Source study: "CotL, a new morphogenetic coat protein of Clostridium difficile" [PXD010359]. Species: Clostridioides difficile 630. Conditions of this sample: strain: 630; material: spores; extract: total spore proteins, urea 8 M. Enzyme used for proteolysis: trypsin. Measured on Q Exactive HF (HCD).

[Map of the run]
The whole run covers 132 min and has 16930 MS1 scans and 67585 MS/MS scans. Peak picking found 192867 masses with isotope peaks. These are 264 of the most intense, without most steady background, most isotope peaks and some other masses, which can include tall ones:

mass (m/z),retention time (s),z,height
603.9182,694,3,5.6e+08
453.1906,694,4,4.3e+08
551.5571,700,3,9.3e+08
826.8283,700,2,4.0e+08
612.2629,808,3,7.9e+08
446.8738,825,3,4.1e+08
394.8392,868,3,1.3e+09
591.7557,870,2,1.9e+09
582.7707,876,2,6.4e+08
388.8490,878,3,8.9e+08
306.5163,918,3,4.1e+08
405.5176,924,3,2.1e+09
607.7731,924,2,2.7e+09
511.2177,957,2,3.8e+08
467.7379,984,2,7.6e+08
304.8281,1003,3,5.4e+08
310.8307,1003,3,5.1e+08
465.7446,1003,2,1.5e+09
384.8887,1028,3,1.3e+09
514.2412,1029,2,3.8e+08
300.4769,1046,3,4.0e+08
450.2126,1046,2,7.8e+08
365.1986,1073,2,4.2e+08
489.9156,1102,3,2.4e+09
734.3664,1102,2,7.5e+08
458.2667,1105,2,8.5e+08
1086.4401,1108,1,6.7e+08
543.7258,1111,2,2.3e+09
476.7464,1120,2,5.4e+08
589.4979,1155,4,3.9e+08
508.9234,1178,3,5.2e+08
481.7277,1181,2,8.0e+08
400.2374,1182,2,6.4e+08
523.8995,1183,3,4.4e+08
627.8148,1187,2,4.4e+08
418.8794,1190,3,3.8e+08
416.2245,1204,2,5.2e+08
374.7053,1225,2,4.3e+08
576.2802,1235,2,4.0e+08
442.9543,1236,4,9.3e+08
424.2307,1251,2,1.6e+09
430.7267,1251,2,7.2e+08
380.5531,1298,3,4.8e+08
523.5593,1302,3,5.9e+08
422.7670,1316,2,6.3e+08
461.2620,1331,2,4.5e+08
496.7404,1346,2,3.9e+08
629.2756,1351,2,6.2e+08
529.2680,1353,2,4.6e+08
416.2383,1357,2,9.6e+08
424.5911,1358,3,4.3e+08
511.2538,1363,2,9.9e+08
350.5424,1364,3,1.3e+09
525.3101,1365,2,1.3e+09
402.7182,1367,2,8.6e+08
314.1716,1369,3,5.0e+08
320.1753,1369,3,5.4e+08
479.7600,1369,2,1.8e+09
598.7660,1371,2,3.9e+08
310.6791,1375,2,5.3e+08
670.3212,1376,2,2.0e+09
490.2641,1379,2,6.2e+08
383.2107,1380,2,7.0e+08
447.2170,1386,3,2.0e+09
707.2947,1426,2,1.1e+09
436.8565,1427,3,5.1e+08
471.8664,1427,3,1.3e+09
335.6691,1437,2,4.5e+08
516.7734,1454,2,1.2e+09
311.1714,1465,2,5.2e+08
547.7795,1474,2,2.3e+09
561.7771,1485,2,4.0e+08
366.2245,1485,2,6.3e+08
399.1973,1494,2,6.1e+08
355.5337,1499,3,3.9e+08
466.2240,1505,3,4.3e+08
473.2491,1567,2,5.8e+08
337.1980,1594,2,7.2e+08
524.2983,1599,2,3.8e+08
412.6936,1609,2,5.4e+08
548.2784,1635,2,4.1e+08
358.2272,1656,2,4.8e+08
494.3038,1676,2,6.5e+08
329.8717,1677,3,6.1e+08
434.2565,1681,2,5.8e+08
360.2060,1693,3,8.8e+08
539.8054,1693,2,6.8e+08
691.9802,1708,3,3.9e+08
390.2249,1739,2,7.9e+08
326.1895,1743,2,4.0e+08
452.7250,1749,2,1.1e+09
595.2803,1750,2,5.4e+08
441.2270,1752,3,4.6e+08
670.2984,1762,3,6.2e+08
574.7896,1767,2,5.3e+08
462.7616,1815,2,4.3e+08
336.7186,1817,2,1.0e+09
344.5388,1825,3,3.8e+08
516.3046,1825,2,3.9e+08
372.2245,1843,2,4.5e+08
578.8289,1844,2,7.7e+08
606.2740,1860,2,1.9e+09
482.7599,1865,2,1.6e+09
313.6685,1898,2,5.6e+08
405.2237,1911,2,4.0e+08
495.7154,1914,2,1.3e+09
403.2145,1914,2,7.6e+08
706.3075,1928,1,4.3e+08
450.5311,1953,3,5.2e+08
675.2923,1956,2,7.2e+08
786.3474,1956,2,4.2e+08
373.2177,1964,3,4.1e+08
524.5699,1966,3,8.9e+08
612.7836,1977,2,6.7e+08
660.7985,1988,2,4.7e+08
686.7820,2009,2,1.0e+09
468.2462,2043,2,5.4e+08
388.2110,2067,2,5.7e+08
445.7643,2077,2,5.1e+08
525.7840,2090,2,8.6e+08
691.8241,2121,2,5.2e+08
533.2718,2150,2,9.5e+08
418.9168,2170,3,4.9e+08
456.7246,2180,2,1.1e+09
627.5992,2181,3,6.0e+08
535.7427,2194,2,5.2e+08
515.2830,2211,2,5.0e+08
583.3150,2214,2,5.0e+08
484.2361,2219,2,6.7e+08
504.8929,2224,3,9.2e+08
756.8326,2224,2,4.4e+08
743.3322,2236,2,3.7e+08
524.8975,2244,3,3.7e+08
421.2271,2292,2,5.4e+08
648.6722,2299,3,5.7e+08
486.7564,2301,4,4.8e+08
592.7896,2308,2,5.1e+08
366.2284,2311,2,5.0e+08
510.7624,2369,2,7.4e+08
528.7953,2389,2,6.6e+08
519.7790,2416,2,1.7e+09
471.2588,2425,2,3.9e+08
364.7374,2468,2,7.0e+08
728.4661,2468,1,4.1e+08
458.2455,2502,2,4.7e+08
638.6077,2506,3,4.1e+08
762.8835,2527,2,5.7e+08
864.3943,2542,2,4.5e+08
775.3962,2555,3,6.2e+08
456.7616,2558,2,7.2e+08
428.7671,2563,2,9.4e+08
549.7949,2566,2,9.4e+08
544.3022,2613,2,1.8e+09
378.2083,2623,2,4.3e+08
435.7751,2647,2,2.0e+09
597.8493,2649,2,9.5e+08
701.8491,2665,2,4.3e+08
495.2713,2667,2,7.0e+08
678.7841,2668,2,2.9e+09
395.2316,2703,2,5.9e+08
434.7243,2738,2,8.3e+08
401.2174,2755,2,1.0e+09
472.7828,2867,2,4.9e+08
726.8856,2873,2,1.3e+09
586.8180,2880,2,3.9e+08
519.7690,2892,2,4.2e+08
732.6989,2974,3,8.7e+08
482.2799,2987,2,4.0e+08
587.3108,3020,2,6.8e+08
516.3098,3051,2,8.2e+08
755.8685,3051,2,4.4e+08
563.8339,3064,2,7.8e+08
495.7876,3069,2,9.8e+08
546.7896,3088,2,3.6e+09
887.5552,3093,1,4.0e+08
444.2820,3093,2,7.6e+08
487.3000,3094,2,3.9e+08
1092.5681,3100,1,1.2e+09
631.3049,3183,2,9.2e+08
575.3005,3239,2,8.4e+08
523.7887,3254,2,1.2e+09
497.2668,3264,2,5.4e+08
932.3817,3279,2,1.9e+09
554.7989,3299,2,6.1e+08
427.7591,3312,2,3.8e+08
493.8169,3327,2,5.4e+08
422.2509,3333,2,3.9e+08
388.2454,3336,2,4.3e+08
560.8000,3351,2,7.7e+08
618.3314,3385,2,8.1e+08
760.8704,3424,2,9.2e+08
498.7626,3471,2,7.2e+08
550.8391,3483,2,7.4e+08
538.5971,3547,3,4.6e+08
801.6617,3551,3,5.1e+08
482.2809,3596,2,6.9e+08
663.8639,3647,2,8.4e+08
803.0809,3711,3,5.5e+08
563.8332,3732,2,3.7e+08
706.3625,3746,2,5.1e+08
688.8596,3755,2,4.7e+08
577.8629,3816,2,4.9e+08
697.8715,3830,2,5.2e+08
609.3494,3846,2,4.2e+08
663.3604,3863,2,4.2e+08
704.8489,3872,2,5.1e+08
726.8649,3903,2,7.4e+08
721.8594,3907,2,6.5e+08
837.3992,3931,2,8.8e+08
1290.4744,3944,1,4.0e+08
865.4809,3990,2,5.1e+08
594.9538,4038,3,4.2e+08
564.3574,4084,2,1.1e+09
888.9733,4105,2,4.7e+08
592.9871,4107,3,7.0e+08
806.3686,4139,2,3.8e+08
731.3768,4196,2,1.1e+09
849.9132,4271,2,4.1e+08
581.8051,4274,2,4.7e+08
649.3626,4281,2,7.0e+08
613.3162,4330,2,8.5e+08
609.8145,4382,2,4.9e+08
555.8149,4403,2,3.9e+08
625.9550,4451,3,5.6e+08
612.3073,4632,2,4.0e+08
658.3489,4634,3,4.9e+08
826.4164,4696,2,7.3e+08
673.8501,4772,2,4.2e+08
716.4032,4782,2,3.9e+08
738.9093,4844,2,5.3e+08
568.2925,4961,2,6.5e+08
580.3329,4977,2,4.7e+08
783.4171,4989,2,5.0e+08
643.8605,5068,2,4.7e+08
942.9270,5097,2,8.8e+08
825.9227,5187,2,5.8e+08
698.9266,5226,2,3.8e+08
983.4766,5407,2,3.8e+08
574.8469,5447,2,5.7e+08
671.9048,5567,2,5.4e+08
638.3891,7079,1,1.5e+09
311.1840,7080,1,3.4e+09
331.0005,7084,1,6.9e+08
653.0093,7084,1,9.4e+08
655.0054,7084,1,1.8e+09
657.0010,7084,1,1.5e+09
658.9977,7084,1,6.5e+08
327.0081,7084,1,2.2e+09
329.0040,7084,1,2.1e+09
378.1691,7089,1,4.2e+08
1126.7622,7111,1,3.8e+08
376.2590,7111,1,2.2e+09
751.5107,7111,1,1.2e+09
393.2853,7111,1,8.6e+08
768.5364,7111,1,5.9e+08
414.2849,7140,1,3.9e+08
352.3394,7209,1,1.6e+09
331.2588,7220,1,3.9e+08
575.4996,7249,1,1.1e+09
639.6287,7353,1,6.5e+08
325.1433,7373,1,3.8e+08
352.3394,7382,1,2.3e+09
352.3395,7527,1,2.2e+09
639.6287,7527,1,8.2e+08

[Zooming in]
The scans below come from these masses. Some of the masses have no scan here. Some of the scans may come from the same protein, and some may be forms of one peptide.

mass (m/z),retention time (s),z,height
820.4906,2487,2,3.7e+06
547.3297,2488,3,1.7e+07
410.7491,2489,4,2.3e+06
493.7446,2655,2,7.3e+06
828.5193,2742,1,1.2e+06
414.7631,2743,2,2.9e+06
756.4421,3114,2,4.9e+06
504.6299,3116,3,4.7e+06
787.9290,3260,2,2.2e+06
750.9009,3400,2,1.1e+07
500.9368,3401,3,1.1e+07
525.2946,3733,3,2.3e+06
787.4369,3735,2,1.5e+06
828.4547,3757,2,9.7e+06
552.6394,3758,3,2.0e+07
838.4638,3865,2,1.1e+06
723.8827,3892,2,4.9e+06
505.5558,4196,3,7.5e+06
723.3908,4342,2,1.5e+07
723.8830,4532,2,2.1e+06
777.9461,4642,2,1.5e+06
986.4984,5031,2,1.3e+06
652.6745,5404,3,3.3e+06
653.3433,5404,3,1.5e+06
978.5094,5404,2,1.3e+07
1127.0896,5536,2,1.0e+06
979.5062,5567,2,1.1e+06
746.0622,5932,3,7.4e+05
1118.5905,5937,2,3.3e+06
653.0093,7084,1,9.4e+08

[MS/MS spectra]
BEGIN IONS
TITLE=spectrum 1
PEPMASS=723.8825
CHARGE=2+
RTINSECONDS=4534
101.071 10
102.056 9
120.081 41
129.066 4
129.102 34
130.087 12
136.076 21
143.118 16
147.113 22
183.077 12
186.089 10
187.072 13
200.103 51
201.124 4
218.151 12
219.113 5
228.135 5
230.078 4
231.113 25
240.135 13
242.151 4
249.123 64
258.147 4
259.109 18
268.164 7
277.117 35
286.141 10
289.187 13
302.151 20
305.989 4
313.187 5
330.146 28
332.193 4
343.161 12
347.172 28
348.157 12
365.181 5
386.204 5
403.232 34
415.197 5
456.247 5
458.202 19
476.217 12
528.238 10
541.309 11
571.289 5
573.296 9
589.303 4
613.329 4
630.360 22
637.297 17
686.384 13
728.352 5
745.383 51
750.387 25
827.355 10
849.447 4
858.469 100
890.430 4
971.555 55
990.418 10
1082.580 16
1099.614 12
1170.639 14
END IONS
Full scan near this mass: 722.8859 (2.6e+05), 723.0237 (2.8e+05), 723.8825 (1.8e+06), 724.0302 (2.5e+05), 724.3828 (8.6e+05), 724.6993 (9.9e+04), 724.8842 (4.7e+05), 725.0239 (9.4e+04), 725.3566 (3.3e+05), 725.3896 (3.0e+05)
Assignments:
y1 147.11
y2 218.15
y3 289.19
y4 403.23
y6 630.36
y7 745.38
y8 858.47
y9 971.56
y10 1099.61
y11 1170.64
b2 277.12
b3 348.16
b4 476.22
b5 589.30
y1-H2O 129.10
y1-NH3 130.09
y2-NH3 201.12
y4-NH3 386.20
y6-NH3 613.33
y7-NH3 728.35
y10-NH3 1082.58
b2-H2O 259.11
b3-H2O 330.15
b4-H2O 458.20
b5-H2O 571.29
a1 102.06
a2 249.12
NA internal 186.09
AQ internal 200.10
FA internal 219.11
NI internal 228.14
N(deam)N internal 230.08
QI internal 242.15
AQI internal 313.19
LN(deam)N internal 343.16
FAQ internal 347.17
ILN(deam)N internal 456.25
imm. Q 101.07
imm. F 120.08
First choice: EFAQILN(deam)NINAAK
Estimated probability: 98%
From: Large ribosomal subunit protein uL4 (rplD, Q18CF9)

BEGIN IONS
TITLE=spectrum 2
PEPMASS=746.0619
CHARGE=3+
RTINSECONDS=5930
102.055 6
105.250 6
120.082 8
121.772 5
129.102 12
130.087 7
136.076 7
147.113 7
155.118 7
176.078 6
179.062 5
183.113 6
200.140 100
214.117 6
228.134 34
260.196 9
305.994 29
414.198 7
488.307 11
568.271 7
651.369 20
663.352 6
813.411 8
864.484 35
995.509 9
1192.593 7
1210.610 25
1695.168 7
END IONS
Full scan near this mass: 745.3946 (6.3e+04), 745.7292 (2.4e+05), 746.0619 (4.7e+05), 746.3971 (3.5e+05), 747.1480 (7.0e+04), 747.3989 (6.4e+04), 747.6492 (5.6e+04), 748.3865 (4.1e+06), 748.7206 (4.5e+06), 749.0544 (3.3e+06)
Assignments:
y1 147.11
y2 260.20
y4 488.31
y5 651.37
y7 864.48
y8 995.51
y10 1210.61
b2 228.13
b4 414.20
b8 813.41
y1-H2O 129.10
y1-NH3 130.09
y10-H2O 1192.59
a2 200.14
VN internal 214.12
imm. E 102.06
imm. Y 136.08
First choice: NIEGVQTALVNTMNVYDILK at M+1
Estimated probability: 99%
From: Large ribosomal subunit protein uL4 (rplD, Q18CF9)

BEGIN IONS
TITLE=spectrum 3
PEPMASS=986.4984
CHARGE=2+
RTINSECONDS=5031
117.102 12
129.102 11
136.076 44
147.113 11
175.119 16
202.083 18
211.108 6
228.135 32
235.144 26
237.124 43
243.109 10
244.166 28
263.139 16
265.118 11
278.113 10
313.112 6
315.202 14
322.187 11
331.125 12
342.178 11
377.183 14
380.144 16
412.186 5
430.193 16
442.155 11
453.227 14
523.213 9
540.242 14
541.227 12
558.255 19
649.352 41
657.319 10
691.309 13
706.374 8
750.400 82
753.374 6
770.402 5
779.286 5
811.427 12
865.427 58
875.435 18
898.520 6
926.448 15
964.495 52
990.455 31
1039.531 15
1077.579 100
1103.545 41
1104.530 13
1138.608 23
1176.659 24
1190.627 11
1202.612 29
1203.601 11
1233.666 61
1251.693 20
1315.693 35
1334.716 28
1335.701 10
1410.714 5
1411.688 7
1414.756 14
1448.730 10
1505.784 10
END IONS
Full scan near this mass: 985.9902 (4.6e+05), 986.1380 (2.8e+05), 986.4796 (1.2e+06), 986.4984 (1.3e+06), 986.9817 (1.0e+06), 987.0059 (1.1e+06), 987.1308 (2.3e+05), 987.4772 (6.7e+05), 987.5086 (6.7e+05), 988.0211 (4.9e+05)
Assignments:
y1 147.11
y2 244.17
y3 315.20
y6 691.31
y8 875.44
y9 990.46
y10 1103.55
y11 1202.61
y12 1315.69
y13 1414.76
b2 228.14
b3 342.18
b5 558.26
b6 657.32
b7 770.40
y1-H2O 129.10
y8-CH4SO 811.43
y11-CH4SO 1138.61
y12-CH4SO 1251.69
y12-H2O++ 649.35
b2-NH3 211.11
b4-NH3 412.19
b5-H2O 540.24
b5-NH3 541.23
b7-NH3 753.37
NSE-H2O internal 313.11
NSE internal 331.13
NSEV internal 430.19
First choice: VQNSEVIVLDALNM(ox)DAPK
Estimated probability: 90%
From: Large ribosomal subunit protein uL4 (rplD, Q18CF9)

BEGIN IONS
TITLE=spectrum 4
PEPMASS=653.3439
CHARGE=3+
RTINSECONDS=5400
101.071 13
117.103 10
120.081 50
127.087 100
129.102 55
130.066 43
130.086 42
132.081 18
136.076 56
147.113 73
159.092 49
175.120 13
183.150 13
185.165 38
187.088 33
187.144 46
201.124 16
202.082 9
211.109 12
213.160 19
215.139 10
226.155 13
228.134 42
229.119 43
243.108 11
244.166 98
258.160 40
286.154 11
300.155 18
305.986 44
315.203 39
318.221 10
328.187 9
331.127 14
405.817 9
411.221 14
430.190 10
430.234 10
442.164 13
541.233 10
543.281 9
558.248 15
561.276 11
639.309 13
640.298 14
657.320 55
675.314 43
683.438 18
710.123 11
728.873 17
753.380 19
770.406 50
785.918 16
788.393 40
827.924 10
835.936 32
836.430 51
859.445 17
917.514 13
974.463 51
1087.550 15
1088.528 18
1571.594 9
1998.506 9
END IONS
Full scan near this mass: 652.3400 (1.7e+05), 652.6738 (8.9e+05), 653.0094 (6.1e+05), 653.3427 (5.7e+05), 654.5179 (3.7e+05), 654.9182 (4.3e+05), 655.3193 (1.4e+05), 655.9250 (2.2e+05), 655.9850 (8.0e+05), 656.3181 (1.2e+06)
Assignments:
y1 147.11
y2 244.17
y3 315.20
y4 430.23
y5 561.28
y6 675.31
y7 788.39
y8 859.45
y9 974.46
y10 1087.55
b2 228.13
b5 558.25
b6 657.32
b7 770.41
y1-H2O 129.10
y1-NH3 130.09
y2-H2O 226.16
b2-NH3 211.11
b5-NH3 541.23
b6-H2O 639.31
b6-NH3 640.30
b7-NH3 753.38
LDA internal 300.16
VLD internal 328.19
NSE internal 331.13
imm. Q 101.07
First choice: VQNSEVIVLDALNMDAPK at M+2
Estimated probability: 99%
From: Large ribosomal subunit protein uL4 (rplD, Q18CF9)

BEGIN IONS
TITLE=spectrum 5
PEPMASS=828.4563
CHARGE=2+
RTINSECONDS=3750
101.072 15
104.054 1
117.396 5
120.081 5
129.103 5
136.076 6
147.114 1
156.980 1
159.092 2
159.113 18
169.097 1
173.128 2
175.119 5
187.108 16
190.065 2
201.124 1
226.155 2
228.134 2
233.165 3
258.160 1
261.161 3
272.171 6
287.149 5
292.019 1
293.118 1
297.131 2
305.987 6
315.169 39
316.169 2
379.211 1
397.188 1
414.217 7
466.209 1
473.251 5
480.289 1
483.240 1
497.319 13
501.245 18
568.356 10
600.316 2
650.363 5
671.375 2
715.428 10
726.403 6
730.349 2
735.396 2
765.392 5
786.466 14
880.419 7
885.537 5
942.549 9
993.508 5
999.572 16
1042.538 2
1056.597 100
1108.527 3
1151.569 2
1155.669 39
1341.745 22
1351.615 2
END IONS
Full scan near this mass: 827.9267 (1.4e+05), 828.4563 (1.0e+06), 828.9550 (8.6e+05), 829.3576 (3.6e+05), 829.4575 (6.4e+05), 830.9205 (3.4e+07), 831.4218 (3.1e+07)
Assignments:
y1 175.12
y2 272.17
y4 497.32
y5 568.36
y6 715.43
y7 786.47
y8 885.54
y9 942.55
y10 999.57
y11 1056.60
y12 1155.67
y13 1341.75
y13++ 671.38
y14++ 735.40
b2 187.11
b3 315.17
b4 501.25
b5 600.32
y4-NH3 480.29
b2-H2O 169.10
b4-H2O 483.24
a2 159.11
a4 473.25
PK internal 226.16
VQ internal 228.13
FAP internal 316.17
VQW internal 414.22
imm. Q 101.07
imm. F 120.08
imm. W 159.09
First choice: SVQWVGGGVAFAPKPR
Estimated probability: 99%
From: Large ribosomal subunit protein uL4 (rplD, Q18CF9)

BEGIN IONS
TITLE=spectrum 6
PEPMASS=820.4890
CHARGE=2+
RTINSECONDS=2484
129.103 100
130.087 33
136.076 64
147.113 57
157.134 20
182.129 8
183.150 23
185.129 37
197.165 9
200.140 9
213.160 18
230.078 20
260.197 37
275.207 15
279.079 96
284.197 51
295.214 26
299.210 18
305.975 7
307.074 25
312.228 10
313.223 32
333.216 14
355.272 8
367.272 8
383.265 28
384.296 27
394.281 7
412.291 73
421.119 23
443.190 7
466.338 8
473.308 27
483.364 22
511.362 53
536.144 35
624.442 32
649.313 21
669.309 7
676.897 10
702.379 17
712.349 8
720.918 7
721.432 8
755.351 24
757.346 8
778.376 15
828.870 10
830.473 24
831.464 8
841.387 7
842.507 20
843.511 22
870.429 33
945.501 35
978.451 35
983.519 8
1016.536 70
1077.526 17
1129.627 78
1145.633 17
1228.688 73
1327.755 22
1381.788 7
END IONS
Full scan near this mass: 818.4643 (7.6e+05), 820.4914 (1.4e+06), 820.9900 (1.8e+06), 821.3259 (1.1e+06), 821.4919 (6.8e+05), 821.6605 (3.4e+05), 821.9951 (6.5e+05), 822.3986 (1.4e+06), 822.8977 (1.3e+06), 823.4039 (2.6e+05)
Assignments:
y1 147.11
y2 260.20
y4 473.31
y6 702.38
y7 830.47
y8 945.50
y9 1016.54
y10 1129.63
y11 1228.69
y12 1327.76
y13++ 720.92
b2 200.14
b3 313.22
b4 412.29
b5 511.36
b6 624.44
y1-H2O 129.10
y1-NH3 130.09
b2-H2O 182.13
b3-H2O 295.21
b4-H2O 394.28
a4 384.30
a5 483.36
AL-CO internal 157.13
AL internal 185.13
LV internal 213.16
ND internal 230.08
ALV internal 284.20
LVV internal 312.23
ALVV internal 383.27
NDNV internal 443.19
First choice: KALVVIADKNDNVIK
Estimated probability: 99%
From: Large ribosomal subunit protein uL4 (rplD, Q18CF9)

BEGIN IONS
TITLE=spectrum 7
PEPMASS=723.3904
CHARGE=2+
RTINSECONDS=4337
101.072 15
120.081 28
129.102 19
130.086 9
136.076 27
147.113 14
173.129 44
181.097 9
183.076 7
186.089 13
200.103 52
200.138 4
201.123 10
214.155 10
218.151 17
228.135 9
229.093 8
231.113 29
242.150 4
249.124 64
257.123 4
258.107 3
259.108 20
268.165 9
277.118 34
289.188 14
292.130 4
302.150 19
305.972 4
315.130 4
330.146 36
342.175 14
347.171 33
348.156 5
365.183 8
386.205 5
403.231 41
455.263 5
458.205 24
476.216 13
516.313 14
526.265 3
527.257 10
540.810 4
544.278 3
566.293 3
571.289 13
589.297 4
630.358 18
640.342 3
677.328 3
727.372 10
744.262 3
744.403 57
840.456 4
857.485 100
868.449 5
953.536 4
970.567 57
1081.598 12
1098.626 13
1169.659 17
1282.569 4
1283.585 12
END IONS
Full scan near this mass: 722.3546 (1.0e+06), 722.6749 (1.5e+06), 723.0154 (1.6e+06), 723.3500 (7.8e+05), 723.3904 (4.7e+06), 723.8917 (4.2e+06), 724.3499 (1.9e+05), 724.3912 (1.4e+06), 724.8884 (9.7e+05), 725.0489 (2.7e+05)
Compared with scan 1, the neutral mass is about 0.98 Da lighter. The peaks in common include scan 1's b3, b4, b5, y1, y2, y3, y4 and y6. Shifted by that mass: that scan's y7 to 744.40, y8 to 857.49, y9 to 970.57, y10 to 1098.63, y11 to 1169.66.
Assignments:
y1 147.11
y2 218.15
y3 289.19
y4 403.23
y5 516.31
y6 630.36
y7 744.40
y8 857.49
y9 970.57
y10 1098.63
y11 1169.66
b2 277.12
b3 348.16
b4 476.22
b5 589.30
y1-H2O 129.10
y1-NH3 130.09
y2-H2O 200.14
y2-NH3 201.12
y4-NH3 386.21
y7-NH3 727.37
y8-NH3 840.46
y9-NH3 953.54
y10-NH3 1081.60
b2-H2O 259.11
b3-H2O 330.15
b4-H2O 458.21
b5-H2O 571.29
a2 249.12
NA internal 186.09
AQ internal 200.10
QI-CO internal 214.16
LN internal 228.14
NN internal 229.09
QI internal 242.15
NAA internal 257.12
LNN internal 342.18
FAQ internal 347.17
ILNN internal 455.26
imm. Q 101.07
imm. F 120.08
First choice: EFAQILNNINAAK
Estimated probability: 99%
From: Large ribosomal subunit protein uL4 (rplD, Q18CF9)

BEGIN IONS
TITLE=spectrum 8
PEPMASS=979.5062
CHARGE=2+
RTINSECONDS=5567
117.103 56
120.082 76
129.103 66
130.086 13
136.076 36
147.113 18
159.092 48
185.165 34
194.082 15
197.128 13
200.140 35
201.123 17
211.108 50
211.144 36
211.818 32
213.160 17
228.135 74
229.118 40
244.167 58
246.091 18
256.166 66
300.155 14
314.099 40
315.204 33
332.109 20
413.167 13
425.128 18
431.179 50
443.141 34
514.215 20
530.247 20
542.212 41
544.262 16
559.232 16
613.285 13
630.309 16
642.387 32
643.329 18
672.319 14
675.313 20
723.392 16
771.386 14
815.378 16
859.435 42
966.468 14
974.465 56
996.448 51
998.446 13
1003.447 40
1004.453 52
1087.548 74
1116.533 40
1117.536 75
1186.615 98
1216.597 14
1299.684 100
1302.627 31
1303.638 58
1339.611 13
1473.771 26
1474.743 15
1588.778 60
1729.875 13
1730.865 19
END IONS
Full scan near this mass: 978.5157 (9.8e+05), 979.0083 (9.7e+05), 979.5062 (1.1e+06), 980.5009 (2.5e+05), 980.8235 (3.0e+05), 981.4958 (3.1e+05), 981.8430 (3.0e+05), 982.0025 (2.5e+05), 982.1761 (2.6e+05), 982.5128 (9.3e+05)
Assignments:
y1 147.11
y2 244.17
y3 315.20
y6 675.31
y8 859.44
y9 974.47
y10 1087.55
y11 1186.62
y12 1299.68
y16 1729.88
b2 228.14
b5 559.23
b7 771.39
y1-H2O 129.10
y1-NH3 130.09
b2-NH3 211.11
b4-NH3 413.17
b5-NH3 542.21
a2 200.14
LDA internal 300.16
N(deam)SE-H2O internal 314.10
N(deam)SE internal 332.11
N(deam)SEV internal 431.18
y16 13C 1730.87
First choice: VQN(deam)SEVIVLDALNMDAPK at M+1
Estimated probability: 90%
From: Large ribosomal subunit protein uL4 (rplD, Q18CF9)

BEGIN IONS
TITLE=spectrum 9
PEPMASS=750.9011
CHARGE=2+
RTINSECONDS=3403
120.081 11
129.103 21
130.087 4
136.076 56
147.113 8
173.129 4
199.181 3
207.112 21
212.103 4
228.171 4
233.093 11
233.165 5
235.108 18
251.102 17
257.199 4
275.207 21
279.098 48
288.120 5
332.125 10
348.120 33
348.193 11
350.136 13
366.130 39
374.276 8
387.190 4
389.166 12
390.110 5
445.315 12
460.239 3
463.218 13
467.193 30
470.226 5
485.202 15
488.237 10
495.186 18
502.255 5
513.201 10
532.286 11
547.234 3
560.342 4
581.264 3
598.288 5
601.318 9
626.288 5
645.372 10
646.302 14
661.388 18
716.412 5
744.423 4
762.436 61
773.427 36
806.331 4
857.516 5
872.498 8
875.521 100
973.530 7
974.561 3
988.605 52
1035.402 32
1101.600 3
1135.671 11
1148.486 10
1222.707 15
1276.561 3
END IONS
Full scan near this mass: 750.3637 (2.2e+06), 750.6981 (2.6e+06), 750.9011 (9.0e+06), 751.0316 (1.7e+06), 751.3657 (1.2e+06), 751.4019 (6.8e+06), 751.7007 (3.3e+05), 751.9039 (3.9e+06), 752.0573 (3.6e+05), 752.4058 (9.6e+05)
Assignments:
y1 147.11
y2 275.21
y3 374.28
y4 445.32
y5 560.34
y6 661.39
y7 762.44
y8 875.52
y9 988.61
y10 1135.67
y11 1222.71
b2 279.10
b3 366.13
b4 513.20
b5 626.29
y1-H2O 129.10
y1-NH3 130.09
y2-H2O 257.20
y7-H2O 744.42
y8-H2O 857.52
b3-H2O 348.12
b4-H2O 495.19
a2 251.10
a4 485.20
a5 598.29
SF-CO internal 207.11
VK internal 228.17
SF internal 235.11
TDA internal 288.12
DSF-H2O internal 332.13
SFI internal 348.19
DSF internal 350.14
TDAV internal 387.19
TTDA internal 389.17
DSFI internal 463.22
imm. F 120.08
imm. Y 136.08
First choice: YDSFIITTDAVKK
Estimated probability: 99%
From: Large ribosomal subunit protein uL4 (rplD, Q18CF9)

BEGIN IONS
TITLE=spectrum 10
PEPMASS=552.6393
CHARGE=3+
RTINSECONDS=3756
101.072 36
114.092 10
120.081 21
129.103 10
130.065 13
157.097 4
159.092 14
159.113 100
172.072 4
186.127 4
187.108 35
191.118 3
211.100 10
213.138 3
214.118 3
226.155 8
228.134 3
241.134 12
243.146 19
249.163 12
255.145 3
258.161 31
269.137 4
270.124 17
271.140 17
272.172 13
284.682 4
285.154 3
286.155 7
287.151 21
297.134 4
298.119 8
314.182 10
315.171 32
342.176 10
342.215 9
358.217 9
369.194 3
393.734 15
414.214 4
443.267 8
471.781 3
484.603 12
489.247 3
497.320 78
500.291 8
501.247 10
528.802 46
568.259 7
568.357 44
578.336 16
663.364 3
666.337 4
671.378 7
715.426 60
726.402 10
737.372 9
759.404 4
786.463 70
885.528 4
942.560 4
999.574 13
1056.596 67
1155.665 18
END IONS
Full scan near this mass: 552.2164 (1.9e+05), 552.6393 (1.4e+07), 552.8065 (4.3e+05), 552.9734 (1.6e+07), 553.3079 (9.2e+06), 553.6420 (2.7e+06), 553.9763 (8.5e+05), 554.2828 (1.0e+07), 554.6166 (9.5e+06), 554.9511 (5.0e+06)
The same neutral mass as scan 5, in a different charge state and at about the same time. Recurring here: that scan's y6, y7, y8, y9, y10, y11, y12 and y13++.
Assignments:
y2 272.17
y4 497.32
y4++ 249.16
y5 568.36
y5++ 284.68
y6 715.43
y6++ 358.22
y7 786.46
y7++ 393.73
y8 885.53
y8++ 443.27
y9 942.56
y9++ 471.78
y10 999.57
y10++ 500.29
y11 1056.60
y11++ 528.80
y12 1155.67
y12++ 578.34
y13++ 671.38
b2 187.11
b4 501.25
y2-NH3 255.15
a2 159.11
VG-CO internal 129.10
VG internal 157.10
GGG internal 172.07
VGG internal 214.12
PK internal 226.16
VQ internal 228.13
WV-CO internal 258.16
VGGG internal 271.14
GGVA internal 285.15
WV internal 286.16
VQW internal 414.21
imm. Q 101.07
imm. F 120.08
imm. W 159.09
First choice: SVQWVGGGVAFAPKPR
Estimated probability: 99%
From: Large ribosomal subunit protein uL4 (rplD, Q18CF9)

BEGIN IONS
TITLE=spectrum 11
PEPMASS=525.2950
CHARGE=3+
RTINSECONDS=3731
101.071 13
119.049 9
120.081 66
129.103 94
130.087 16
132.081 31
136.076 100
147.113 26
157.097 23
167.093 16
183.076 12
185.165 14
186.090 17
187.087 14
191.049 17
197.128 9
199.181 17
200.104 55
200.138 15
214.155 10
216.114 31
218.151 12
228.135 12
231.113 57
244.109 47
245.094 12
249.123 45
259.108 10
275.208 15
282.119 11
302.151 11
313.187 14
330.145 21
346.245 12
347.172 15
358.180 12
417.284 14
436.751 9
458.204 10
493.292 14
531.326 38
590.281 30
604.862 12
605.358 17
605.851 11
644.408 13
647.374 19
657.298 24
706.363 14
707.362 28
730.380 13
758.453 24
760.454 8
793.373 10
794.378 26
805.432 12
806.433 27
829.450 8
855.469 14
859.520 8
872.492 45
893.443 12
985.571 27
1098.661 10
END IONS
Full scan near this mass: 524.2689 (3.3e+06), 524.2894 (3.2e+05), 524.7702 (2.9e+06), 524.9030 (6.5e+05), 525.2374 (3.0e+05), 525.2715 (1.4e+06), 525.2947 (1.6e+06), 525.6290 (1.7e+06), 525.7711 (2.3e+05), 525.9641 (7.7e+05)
Relative to scan 7, the neutral mass is about 128.10 Da heavier. Shared peaks include scan 7's y1. Shifted by that mass: that scan's y2 to 346.25 (y3 here), y3 to 417.28 (y4 here), y4 to 531.33 (y5 here), y5 to 644.41 (y6 here), y6 to 758.45 (y7 here).
Assignments:
y1 147.11
y2 275.21
y3 346.25
y4 417.28
y5 531.33
y6 644.41
y7 758.45
y8 872.49
y8++ 436.75
y9 985.57
y9++ 493.29
y10 1098.66
y1-H2O 129.10
y1-NH3 130.09
y8-NH3 855.47
y11-NH3++ 605.36
b2-H2O 259.11
b3-H2O 330.15
b4-H2O 458.20
a2 249.12
AQI internal 313.19
FAQ internal 347.17
imm. Q 101.07
imm. F 120.08
First choice: EFAQILNNINAAKK
Estimated probability: 99%
From: Large ribosomal subunit protein uL4 (rplD, Q18CF9)

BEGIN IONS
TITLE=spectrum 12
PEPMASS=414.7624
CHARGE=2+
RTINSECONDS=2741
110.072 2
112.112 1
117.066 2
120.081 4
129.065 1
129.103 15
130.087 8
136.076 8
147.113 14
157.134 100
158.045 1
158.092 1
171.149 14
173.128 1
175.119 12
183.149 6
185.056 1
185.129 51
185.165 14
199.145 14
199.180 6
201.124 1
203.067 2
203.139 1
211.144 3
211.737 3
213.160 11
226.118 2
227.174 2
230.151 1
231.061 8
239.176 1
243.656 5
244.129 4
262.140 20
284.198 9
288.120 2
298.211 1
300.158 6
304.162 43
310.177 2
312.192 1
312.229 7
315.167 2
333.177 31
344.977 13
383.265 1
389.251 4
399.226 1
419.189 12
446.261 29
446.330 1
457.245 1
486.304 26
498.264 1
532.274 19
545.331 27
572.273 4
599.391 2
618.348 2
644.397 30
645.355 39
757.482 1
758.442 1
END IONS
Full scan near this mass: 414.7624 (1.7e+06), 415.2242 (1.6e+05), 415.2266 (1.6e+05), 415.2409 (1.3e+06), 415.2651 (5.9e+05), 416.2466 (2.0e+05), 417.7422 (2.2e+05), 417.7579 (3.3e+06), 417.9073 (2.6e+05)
Assignments:
y1 147.11
y2 262.14
y3 333.18
y4 446.26
y5 545.33
y6 644.40
y7 757.48
b2 185.13
b3 284.20
b4 383.27
y1-H2O 129.10
y1-NH3 130.09
y2-H2O 244.13
y3-H2O 315.17
a2 157.13
VV-CO internal 171.15
LV-CO internal 185.17
VV internal 199.15
LV internal 213.16
IAD internal 300.16
LVV internal 312.23
VIAD internal 399.23
First choice: ALVVIADK
Estimated probability: 99%
From: Large ribosomal subunit protein uL4 (rplD, Q18CF9)

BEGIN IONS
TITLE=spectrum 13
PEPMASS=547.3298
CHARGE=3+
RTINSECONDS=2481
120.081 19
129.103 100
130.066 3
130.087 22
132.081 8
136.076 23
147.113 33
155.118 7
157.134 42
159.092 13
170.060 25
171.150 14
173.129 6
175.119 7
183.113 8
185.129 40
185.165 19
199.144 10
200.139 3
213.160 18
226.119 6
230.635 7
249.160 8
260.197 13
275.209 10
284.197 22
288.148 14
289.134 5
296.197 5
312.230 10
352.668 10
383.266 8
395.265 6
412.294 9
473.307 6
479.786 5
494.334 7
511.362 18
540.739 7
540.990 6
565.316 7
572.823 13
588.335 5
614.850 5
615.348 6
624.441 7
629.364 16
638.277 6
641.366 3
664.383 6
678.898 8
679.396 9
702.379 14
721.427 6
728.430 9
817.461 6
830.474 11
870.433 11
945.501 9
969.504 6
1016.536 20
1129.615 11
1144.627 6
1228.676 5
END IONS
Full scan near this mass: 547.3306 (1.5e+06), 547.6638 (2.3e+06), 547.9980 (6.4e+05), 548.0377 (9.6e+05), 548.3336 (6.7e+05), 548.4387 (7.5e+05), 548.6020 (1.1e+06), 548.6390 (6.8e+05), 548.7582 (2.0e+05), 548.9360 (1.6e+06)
Same neutral mass as scan 6, in a different charge state and at about the same time. Shared peaks include scan 6's y2, y4, y6, y7, y8, y9, y10 and y11.
Assignments:
y1 147.11
y2 260.20
y4 473.31
y5 588.34
y6 702.38
y7 830.47
y8 945.50
y9 1016.54
y10 1129.62
y10++ 565.32
y11 1228.68
y11++ 614.85
y12++ 664.38
b2 200.14
b4 412.29
b5 511.36
b6 624.44
b12++ 641.37
y1-H2O 129.10
y1-NH3 130.09
b2-NH3 183.11
b3-NH3 296.20
b4-NH3 395.27
b5-NH3 494.33
ALV internal 284.20
LVV internal 312.23
ALVV internal 383.27
y11++ 13C 615.35
First choice: KALVVIADKNDNVIK
Estimated probability: 99%
From: Large ribosomal subunit protein uL4 (rplD, Q18CF9)

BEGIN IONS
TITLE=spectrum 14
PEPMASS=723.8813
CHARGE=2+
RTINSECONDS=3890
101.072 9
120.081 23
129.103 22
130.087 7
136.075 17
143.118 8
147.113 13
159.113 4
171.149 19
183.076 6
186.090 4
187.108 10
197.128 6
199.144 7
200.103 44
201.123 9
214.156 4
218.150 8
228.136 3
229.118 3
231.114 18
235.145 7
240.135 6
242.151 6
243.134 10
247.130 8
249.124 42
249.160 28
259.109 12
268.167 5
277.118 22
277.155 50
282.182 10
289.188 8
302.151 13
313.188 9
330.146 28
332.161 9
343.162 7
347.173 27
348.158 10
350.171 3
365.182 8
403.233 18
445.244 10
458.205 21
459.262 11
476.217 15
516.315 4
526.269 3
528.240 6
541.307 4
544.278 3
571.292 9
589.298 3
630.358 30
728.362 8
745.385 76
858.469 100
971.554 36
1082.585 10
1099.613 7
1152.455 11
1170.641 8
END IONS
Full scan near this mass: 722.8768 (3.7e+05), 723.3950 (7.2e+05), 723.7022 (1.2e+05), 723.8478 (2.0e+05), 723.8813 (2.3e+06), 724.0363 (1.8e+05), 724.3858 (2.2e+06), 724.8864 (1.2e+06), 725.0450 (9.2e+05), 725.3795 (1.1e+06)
The same precursor as scan 1, but 11 min earlier. Recurring here: scan 1's y3, y4, y6, y7, y8, y9, y10 and y11.
Assignments:
y1 147.11
y2 218.15
y3 289.19
y4 403.23
y5 516.32
y6 630.36
y7 745.39
y8 858.47
y9 971.55
y10 1099.61
y11 1170.64
b2 277.12
b3 348.16
b4 476.22
b5 589.30
y1-H2O 129.10
y1-NH3 130.09
y2-NH3 201.12
y7-NH3 728.36
y10-NH3 1082.59
b2-H2O 259.11
b3-H2O 330.15
b4-H2O 458.21
b5-H2O 571.29
a2 249.12
AQ internal 200.10
QI-CO internal 214.16
NI internal 228.14
LN(deam) internal 229.12
QI internal 242.15
AQI internal 313.19
LN(deam)N internal 343.16
FAQ internal 347.17
imm. Q 101.07
imm. F 120.08
First choice: EFAQILN(deam)NINAAK
Estimated probability: 98%
From: Large ribosomal subunit protein uL4 (rplD, Q18CF9)

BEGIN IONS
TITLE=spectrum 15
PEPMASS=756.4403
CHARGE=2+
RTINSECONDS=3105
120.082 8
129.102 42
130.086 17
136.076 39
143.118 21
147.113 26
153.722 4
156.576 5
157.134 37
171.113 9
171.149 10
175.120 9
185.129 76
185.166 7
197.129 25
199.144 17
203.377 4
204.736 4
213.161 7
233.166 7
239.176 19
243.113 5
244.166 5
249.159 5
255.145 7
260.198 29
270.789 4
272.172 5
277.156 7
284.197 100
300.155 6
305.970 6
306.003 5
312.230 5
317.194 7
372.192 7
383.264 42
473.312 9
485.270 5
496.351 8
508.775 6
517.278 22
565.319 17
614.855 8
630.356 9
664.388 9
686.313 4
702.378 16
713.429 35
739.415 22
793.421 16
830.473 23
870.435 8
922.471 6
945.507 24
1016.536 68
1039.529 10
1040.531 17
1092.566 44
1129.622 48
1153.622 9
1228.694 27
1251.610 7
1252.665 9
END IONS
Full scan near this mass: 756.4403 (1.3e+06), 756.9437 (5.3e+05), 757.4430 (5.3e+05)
Compared with scan 6, this peptide measures about 128.10 Da lighter. Recurring here: that scan's y2, y4, y6, y7, y8, y9, y10 and y11. Shifted by that mass: scan 6's b3 to 185.13 (b2 here), b4 to 284.20 (b3 here), b5 to 383.26 (b4 here), b6 to 496.35 (b5 here).
Assignments:
y1 147.11
y2 260.20
y4 473.31
y6 702.38
y7 830.47
y8 945.51
y9 1016.54
y9++ 508.78
y10 1129.62
y10++ 565.32
y11 1228.69
y11++ 614.86
y12++ 664.39
b2 185.13
b3 284.20
b4 383.26
b5 496.35
b11 1153.62
y1-H2O 129.10
y1-NH3 130.09
a2 157.13
VV-CO internal 171.15
LV-CO internal 185.17
VV internal 199.14
LV internal 213.16
IAD internal 300.16
LVV internal 312.23
First choice: ALVVIADKNDNVIK
Estimated probability: 99%
From: Large ribosomal subunit protein uL4 (rplD, Q18CF9)

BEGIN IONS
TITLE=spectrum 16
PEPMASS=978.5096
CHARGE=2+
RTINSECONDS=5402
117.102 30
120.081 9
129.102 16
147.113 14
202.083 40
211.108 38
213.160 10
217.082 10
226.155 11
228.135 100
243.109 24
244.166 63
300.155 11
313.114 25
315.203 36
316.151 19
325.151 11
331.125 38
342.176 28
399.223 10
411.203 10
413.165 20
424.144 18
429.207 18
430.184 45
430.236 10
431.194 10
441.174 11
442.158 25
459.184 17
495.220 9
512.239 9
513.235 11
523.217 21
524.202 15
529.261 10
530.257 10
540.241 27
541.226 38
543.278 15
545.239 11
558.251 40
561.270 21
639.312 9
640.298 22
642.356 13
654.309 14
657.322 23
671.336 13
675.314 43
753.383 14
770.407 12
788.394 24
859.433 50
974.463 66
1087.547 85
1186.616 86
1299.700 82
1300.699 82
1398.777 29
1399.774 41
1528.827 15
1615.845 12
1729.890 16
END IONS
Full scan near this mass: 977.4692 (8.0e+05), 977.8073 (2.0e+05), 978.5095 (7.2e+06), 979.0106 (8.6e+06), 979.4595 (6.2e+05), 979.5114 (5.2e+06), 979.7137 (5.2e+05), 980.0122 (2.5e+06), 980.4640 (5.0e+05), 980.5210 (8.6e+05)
Against scan 3, the neutral mass is about 15.98 Da lighter. The peaks in common include scan 3's b2, b3, b5, b6, b7, y1, y2 and y3. Moved by the same mass: that scan's y9 to 974.46, y10 to 1087.55, y11 to 1186.62, y12 to 1299.70, y13 to 1398.78.
Assignments:
y1 147.11
y2 244.17
y3 315.20
y5 561.27
y6 675.31
y7 788.39
y8 859.43
y9 974.46
y10 1087.55
y11 1186.62
y12 1299.70
y13 1398.78
b2 228.14
b3 342.18
b4 429.21
b5 558.25
b6 657.32
b7 770.41
y1-H2O 129.10
y2-H2O 226.16
b2-NH3 211.11
b3-NH3 325.15
b4-H2O 411.20
b5-H2O 540.24
b5-NH3 541.23
b6-H2O 639.31
b6-NH3 640.30
b7-NH3 753.38
a5 530.26
NS internal 202.08
VI internal 213.16
SE internal 217.08
QN internal 243.11
LDA internal 300.16
NSE-H2O internal 313.11
SEV internal 316.15
NSE internal 331.13
VLDA internal 399.22
QNSE internal 459.18
y12 13C 1300.70
y13 13C 1399.77
First choice: VQNSEVIVLDALNMDAPK
Estimated probability: 99%
From: Large ribosomal subunit protein uL4 (rplD, Q18CF9)

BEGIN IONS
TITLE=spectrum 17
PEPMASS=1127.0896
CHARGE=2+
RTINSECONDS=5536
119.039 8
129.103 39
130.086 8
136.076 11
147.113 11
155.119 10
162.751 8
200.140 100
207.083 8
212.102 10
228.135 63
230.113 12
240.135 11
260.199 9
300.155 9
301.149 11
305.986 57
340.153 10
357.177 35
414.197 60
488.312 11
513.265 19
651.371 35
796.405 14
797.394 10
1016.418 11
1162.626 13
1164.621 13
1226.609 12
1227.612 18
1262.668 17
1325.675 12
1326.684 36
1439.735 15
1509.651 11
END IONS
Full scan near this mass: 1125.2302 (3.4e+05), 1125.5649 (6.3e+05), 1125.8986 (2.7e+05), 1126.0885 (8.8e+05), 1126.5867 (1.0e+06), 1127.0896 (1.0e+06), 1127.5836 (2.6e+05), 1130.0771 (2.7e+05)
Assignments:
y1 147.11
y2 260.20
y4 488.31
y5 651.37
y10 1226.61
y11 1325.68
b2 228.14
b3 357.18
b4 414.20
b5 513.27
y1-H2O 129.10
y1-NH3 130.09
b3-NH3 340.15
a2 200.14
QT-H2O internal 212.10
QT internal 230.11
IEG internal 300.16
QTA internal 301.15
imm. Y 136.08
y10 13C 1227.61
y11 13C 1326.68
First choice: NIEGVQTALVNTM(ox)NVYDILK at M+2
Estimated probability: 95%
From: Large ribosomal subunit protein uL4 (rplD, Q18CF9)

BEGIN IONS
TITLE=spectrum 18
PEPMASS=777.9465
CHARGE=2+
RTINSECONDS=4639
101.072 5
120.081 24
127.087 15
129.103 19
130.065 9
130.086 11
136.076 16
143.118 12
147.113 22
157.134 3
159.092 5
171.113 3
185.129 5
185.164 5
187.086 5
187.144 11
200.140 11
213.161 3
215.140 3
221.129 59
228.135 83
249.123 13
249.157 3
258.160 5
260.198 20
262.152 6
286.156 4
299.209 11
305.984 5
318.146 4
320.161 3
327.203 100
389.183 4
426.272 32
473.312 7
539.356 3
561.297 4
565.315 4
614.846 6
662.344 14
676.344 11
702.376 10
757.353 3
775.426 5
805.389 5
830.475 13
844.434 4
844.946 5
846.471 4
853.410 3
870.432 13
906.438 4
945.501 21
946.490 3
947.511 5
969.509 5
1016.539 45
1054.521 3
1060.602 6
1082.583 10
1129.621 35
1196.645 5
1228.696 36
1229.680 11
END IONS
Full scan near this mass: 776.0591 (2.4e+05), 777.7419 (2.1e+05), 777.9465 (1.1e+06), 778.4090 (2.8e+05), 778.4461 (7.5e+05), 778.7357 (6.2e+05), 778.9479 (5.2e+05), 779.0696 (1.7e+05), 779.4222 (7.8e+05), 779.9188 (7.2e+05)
Compared with scan 15, the neutral mass is about 43.01 Da heavier. Shared peaks include that scan's y6, y7, y8, y9, y10, y10++, y11 and y11++. Moved by the same mass: scan 15's b2 to 228.14, b3 to 327.20, b4 to 426.27, b5 to 539.36.
Assignments:
y1 147.11
y2 260.20
y4 473.31
y6 702.38
y7 830.48
y8 945.50
y9 1016.54
y10 1129.62
y10++ 565.32
y11 1228.70
y11++ 614.85
b2 228.14
b3 327.20
b4 426.27
b5 539.36
b10 1082.58
y1-H2O 129.10
y1-NH3 130.09
a2 200.14
a3 299.21
IA-CO internal 157.13
IA internal 185.13
LV-CO internal 185.16
LV internal 213.16
First choice: (carb)-ALVVIADKNDNVIK
Estimated probability: 85%
From: Large ribosomal subunit protein uL4 (rplD, Q18CF9)

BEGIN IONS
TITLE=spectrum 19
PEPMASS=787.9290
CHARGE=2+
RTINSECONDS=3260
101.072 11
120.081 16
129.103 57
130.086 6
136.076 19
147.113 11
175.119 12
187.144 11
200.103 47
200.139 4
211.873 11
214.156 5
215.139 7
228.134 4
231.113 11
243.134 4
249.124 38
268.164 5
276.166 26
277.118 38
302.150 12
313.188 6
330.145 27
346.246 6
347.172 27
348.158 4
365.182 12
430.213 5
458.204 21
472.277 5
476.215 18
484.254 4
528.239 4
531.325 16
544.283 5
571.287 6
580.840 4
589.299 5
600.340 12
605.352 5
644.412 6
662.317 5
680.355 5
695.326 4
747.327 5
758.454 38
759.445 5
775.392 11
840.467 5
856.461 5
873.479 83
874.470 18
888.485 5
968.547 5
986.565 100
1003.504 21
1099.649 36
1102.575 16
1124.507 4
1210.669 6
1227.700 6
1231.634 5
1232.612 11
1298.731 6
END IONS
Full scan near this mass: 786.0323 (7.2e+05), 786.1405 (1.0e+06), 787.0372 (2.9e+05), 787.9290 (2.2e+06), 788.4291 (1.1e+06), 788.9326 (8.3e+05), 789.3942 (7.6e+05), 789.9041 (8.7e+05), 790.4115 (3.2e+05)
Relative to scan 11, the neutral mass is about 0.98 Da heavier. Shared peaks include that scan's y1, y3, y5, y6 and y7. Shifted by that mass: scan 11's y8 to 873.48, y9 to 986.57, y10 to 1099.65.
Assignments:
y1 147.11
y3 346.25
y5 531.33
y6 644.41
y7 758.45
y8 873.48
y9 986.57
y10 1099.65
y11 1227.70
y12 1298.73
b2 277.12
b3 348.16
b4 476.22
b5 589.30
y1-H2O 129.10
y1-NH3 130.09
y8-NH3 856.46
y11-NH3 1210.67
b3-H2O 330.15
b4-H2O 458.20
b5-H2O 571.29
a2 249.12
AQ internal 200.10
AK internal 200.14
NI internal 228.13
AQI internal 313.19
FAQ internal 347.17
imm. Q 101.07
imm. F 120.08
First choice: EFAQILN(deam)NINAAKK
Estimated probability: 90%
Not ruled out: EFAQILNN(deam)INAAKK (prob. 5%)
From: Large ribosomal subunit protein uL4 (rplD, Q18CF9)

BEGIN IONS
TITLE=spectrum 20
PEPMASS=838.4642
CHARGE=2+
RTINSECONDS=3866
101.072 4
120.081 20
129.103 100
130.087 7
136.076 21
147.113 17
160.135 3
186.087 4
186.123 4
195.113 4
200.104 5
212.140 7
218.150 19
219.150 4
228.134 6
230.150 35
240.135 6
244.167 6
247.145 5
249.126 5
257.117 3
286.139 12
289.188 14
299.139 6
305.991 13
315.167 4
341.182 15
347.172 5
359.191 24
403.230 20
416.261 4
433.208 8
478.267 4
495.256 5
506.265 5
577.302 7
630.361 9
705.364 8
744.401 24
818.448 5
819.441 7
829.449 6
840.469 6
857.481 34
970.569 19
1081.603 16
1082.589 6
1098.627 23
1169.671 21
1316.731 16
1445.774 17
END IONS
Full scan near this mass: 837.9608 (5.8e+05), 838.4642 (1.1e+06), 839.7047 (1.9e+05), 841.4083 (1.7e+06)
Assignments:
y1 147.11
y2 218.15
y3 289.19
y4 403.23
y6 630.36
y7 744.40
y8 857.48
y9 970.57
y10 1098.63
y11 1169.67
y12 1316.73
y13 1445.77
b2 230.15
b3 359.19
b4 506.27
b5 577.30
b6 705.36
b7 818.45
y1-H2O 129.10
y1-NH3 130.09
y8-NH3 840.47
y10-NH3 1081.60
b2-H2O 212.14
b3-H2O 341.18
a4 478.27
precursor-NH3++ 829.45
NA internal 186.09
AQ internal 200.10
LN internal 228.13
FAQ internal 347.17
imm. Q 101.07
imm. F 120.08
First choice: TKEFAQILNNINAAK at M+1
Estimated probability: 99%
From: Large ribosomal subunit protein uL4 (rplD, Q18CF9)

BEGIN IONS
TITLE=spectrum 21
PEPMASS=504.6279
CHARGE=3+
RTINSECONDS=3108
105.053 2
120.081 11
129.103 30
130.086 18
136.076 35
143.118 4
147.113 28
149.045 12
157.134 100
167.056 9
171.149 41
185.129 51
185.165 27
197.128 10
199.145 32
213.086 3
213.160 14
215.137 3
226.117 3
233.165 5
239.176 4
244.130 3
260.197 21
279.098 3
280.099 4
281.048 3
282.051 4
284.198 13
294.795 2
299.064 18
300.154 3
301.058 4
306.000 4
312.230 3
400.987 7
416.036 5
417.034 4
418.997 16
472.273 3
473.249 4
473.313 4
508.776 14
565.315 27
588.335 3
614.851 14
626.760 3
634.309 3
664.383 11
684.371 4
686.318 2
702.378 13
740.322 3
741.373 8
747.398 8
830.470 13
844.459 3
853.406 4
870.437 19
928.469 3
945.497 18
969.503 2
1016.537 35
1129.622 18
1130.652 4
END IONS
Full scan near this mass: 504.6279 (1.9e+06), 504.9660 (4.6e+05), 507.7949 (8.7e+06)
Same neutral mass as scan 15, in a different charge state and at about the same time. Shared peaks include that scan's y7, y8, y9, y9++, y10, y10++, y11++ and y12++.
Assignments:
y1 147.11
y2 260.20
y4 473.31
y5 588.34
y6 702.38
y7 830.47
y8 945.50
y8++ 473.25
y9 1016.54
y9++ 508.78
y10 1129.62
y10++ 565.32
y11++ 614.85
y12++ 664.38
b2 185.13
b3 284.20
y1-H2O 129.10
y1-NH3 130.09
y6-H2O 684.37
y8-NH3 928.47
a2 157.13
VV-CO internal 171.15
LV-CO internal 185.17
VV internal 199.15
LV internal 213.16
DK internal 244.13
IAD internal 300.15
LVV internal 312.23
First choice: ALVVIADKNDNVIK
Estimated probability: 90%
From: Large ribosomal subunit protein uL4 (rplD, Q18CF9)

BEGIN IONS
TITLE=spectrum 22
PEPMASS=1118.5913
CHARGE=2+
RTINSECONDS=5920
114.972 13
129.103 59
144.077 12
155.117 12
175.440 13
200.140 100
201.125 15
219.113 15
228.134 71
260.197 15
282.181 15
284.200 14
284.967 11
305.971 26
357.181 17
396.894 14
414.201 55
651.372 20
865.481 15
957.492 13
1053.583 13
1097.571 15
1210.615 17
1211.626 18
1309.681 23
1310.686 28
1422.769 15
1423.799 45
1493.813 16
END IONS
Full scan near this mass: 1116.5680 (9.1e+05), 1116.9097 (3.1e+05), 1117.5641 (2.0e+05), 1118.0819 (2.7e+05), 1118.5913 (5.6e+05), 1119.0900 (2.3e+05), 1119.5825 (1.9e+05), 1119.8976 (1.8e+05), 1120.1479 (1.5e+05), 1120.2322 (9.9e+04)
Assignments:
y2 260.20
y5 651.37
y10 1210.62
y11 1309.68
y12 1422.77
y13 1493.81
b2 228.13
b3 357.18
b4 414.20
y1-H2O 129.10
a2 200.14
ALV internal 284.20
y10 13C 1211.63
y11 13C 1310.69
First choice: NIEGVQTALVNTMNVYDILK at M+1
Estimated probability: 90%
From: Large ribosomal subunit protein uL4 (rplD, Q18CF9)

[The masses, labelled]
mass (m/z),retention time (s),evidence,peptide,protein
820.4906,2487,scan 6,KALVVIADKNDNVIK,rplD
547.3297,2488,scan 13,KALVVIADKNDNVIK,rplD
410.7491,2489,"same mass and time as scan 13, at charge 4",KALVVIADKNDNVIK,rplD
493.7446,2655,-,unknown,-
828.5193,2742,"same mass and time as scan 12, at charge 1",ALVVIADK,rplD
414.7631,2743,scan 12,ALVVIADK,rplD
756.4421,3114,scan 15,ALVVIADKNDNVIK,rplD
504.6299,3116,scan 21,ALVVIADKNDNVIK,rplD
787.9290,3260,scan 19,EFAQILN(deam)NINAAKK (site uncertain),rplD
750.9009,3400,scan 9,YDSFIITTDAVKK,rplD
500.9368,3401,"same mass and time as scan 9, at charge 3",YDSFIITTDAVKK,rplD
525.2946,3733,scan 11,EFAQILNNINAAKK,rplD
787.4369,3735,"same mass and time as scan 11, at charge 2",EFAQILNNINAAKK,rplD
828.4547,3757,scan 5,SVQWVGGGVAFAPKPR,rplD
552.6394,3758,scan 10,SVQWVGGGVAFAPKPR,rplD
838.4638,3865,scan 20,TKEFAQILNNINAAK at M+1,rplD
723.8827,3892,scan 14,EFAQILN(deam)NINAAK,rplD
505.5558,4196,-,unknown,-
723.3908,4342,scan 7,EFAQILNNINAAK,rplD
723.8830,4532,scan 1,EFAQILN(deam)NINAAK,rplD
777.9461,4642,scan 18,(carb)-ALVVIADKNDNVIK,rplD
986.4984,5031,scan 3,VQNSEVIVLDALNM(ox)DAPK,rplD
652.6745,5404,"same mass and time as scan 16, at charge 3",VQNSEVIVLDALNMDAPK,rplD
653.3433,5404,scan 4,VQNSEVIVLDALNMDAPK at M+2,rplD
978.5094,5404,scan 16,VQNSEVIVLDALNMDAPK,rplD
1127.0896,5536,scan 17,NIEGVQTALVNTM(ox)NVYDILK at M+2,rplD
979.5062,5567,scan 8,VQN(deam)SEVIVLDALNMDAPK at M+1,rplD
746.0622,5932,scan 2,NIEGVQTALVNTMNVYDILK at M+1,rplD
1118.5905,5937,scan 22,NIEGVQTALVNTMNVYDILK at M+1,rplD
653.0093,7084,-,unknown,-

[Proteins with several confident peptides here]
- Scans 1, 2, 3, 4, 5, 6, 7, 8, 9, 10, 11, 12, 13, 14, 15, 16, 17, 18, 19, 20, 21 and 22: 10 peptides of Large ribosomal subunit protein uL4 (rplD, Q18CF9). These scans cover residues 80-95, 118-165 and 169-201 of its 207 residues.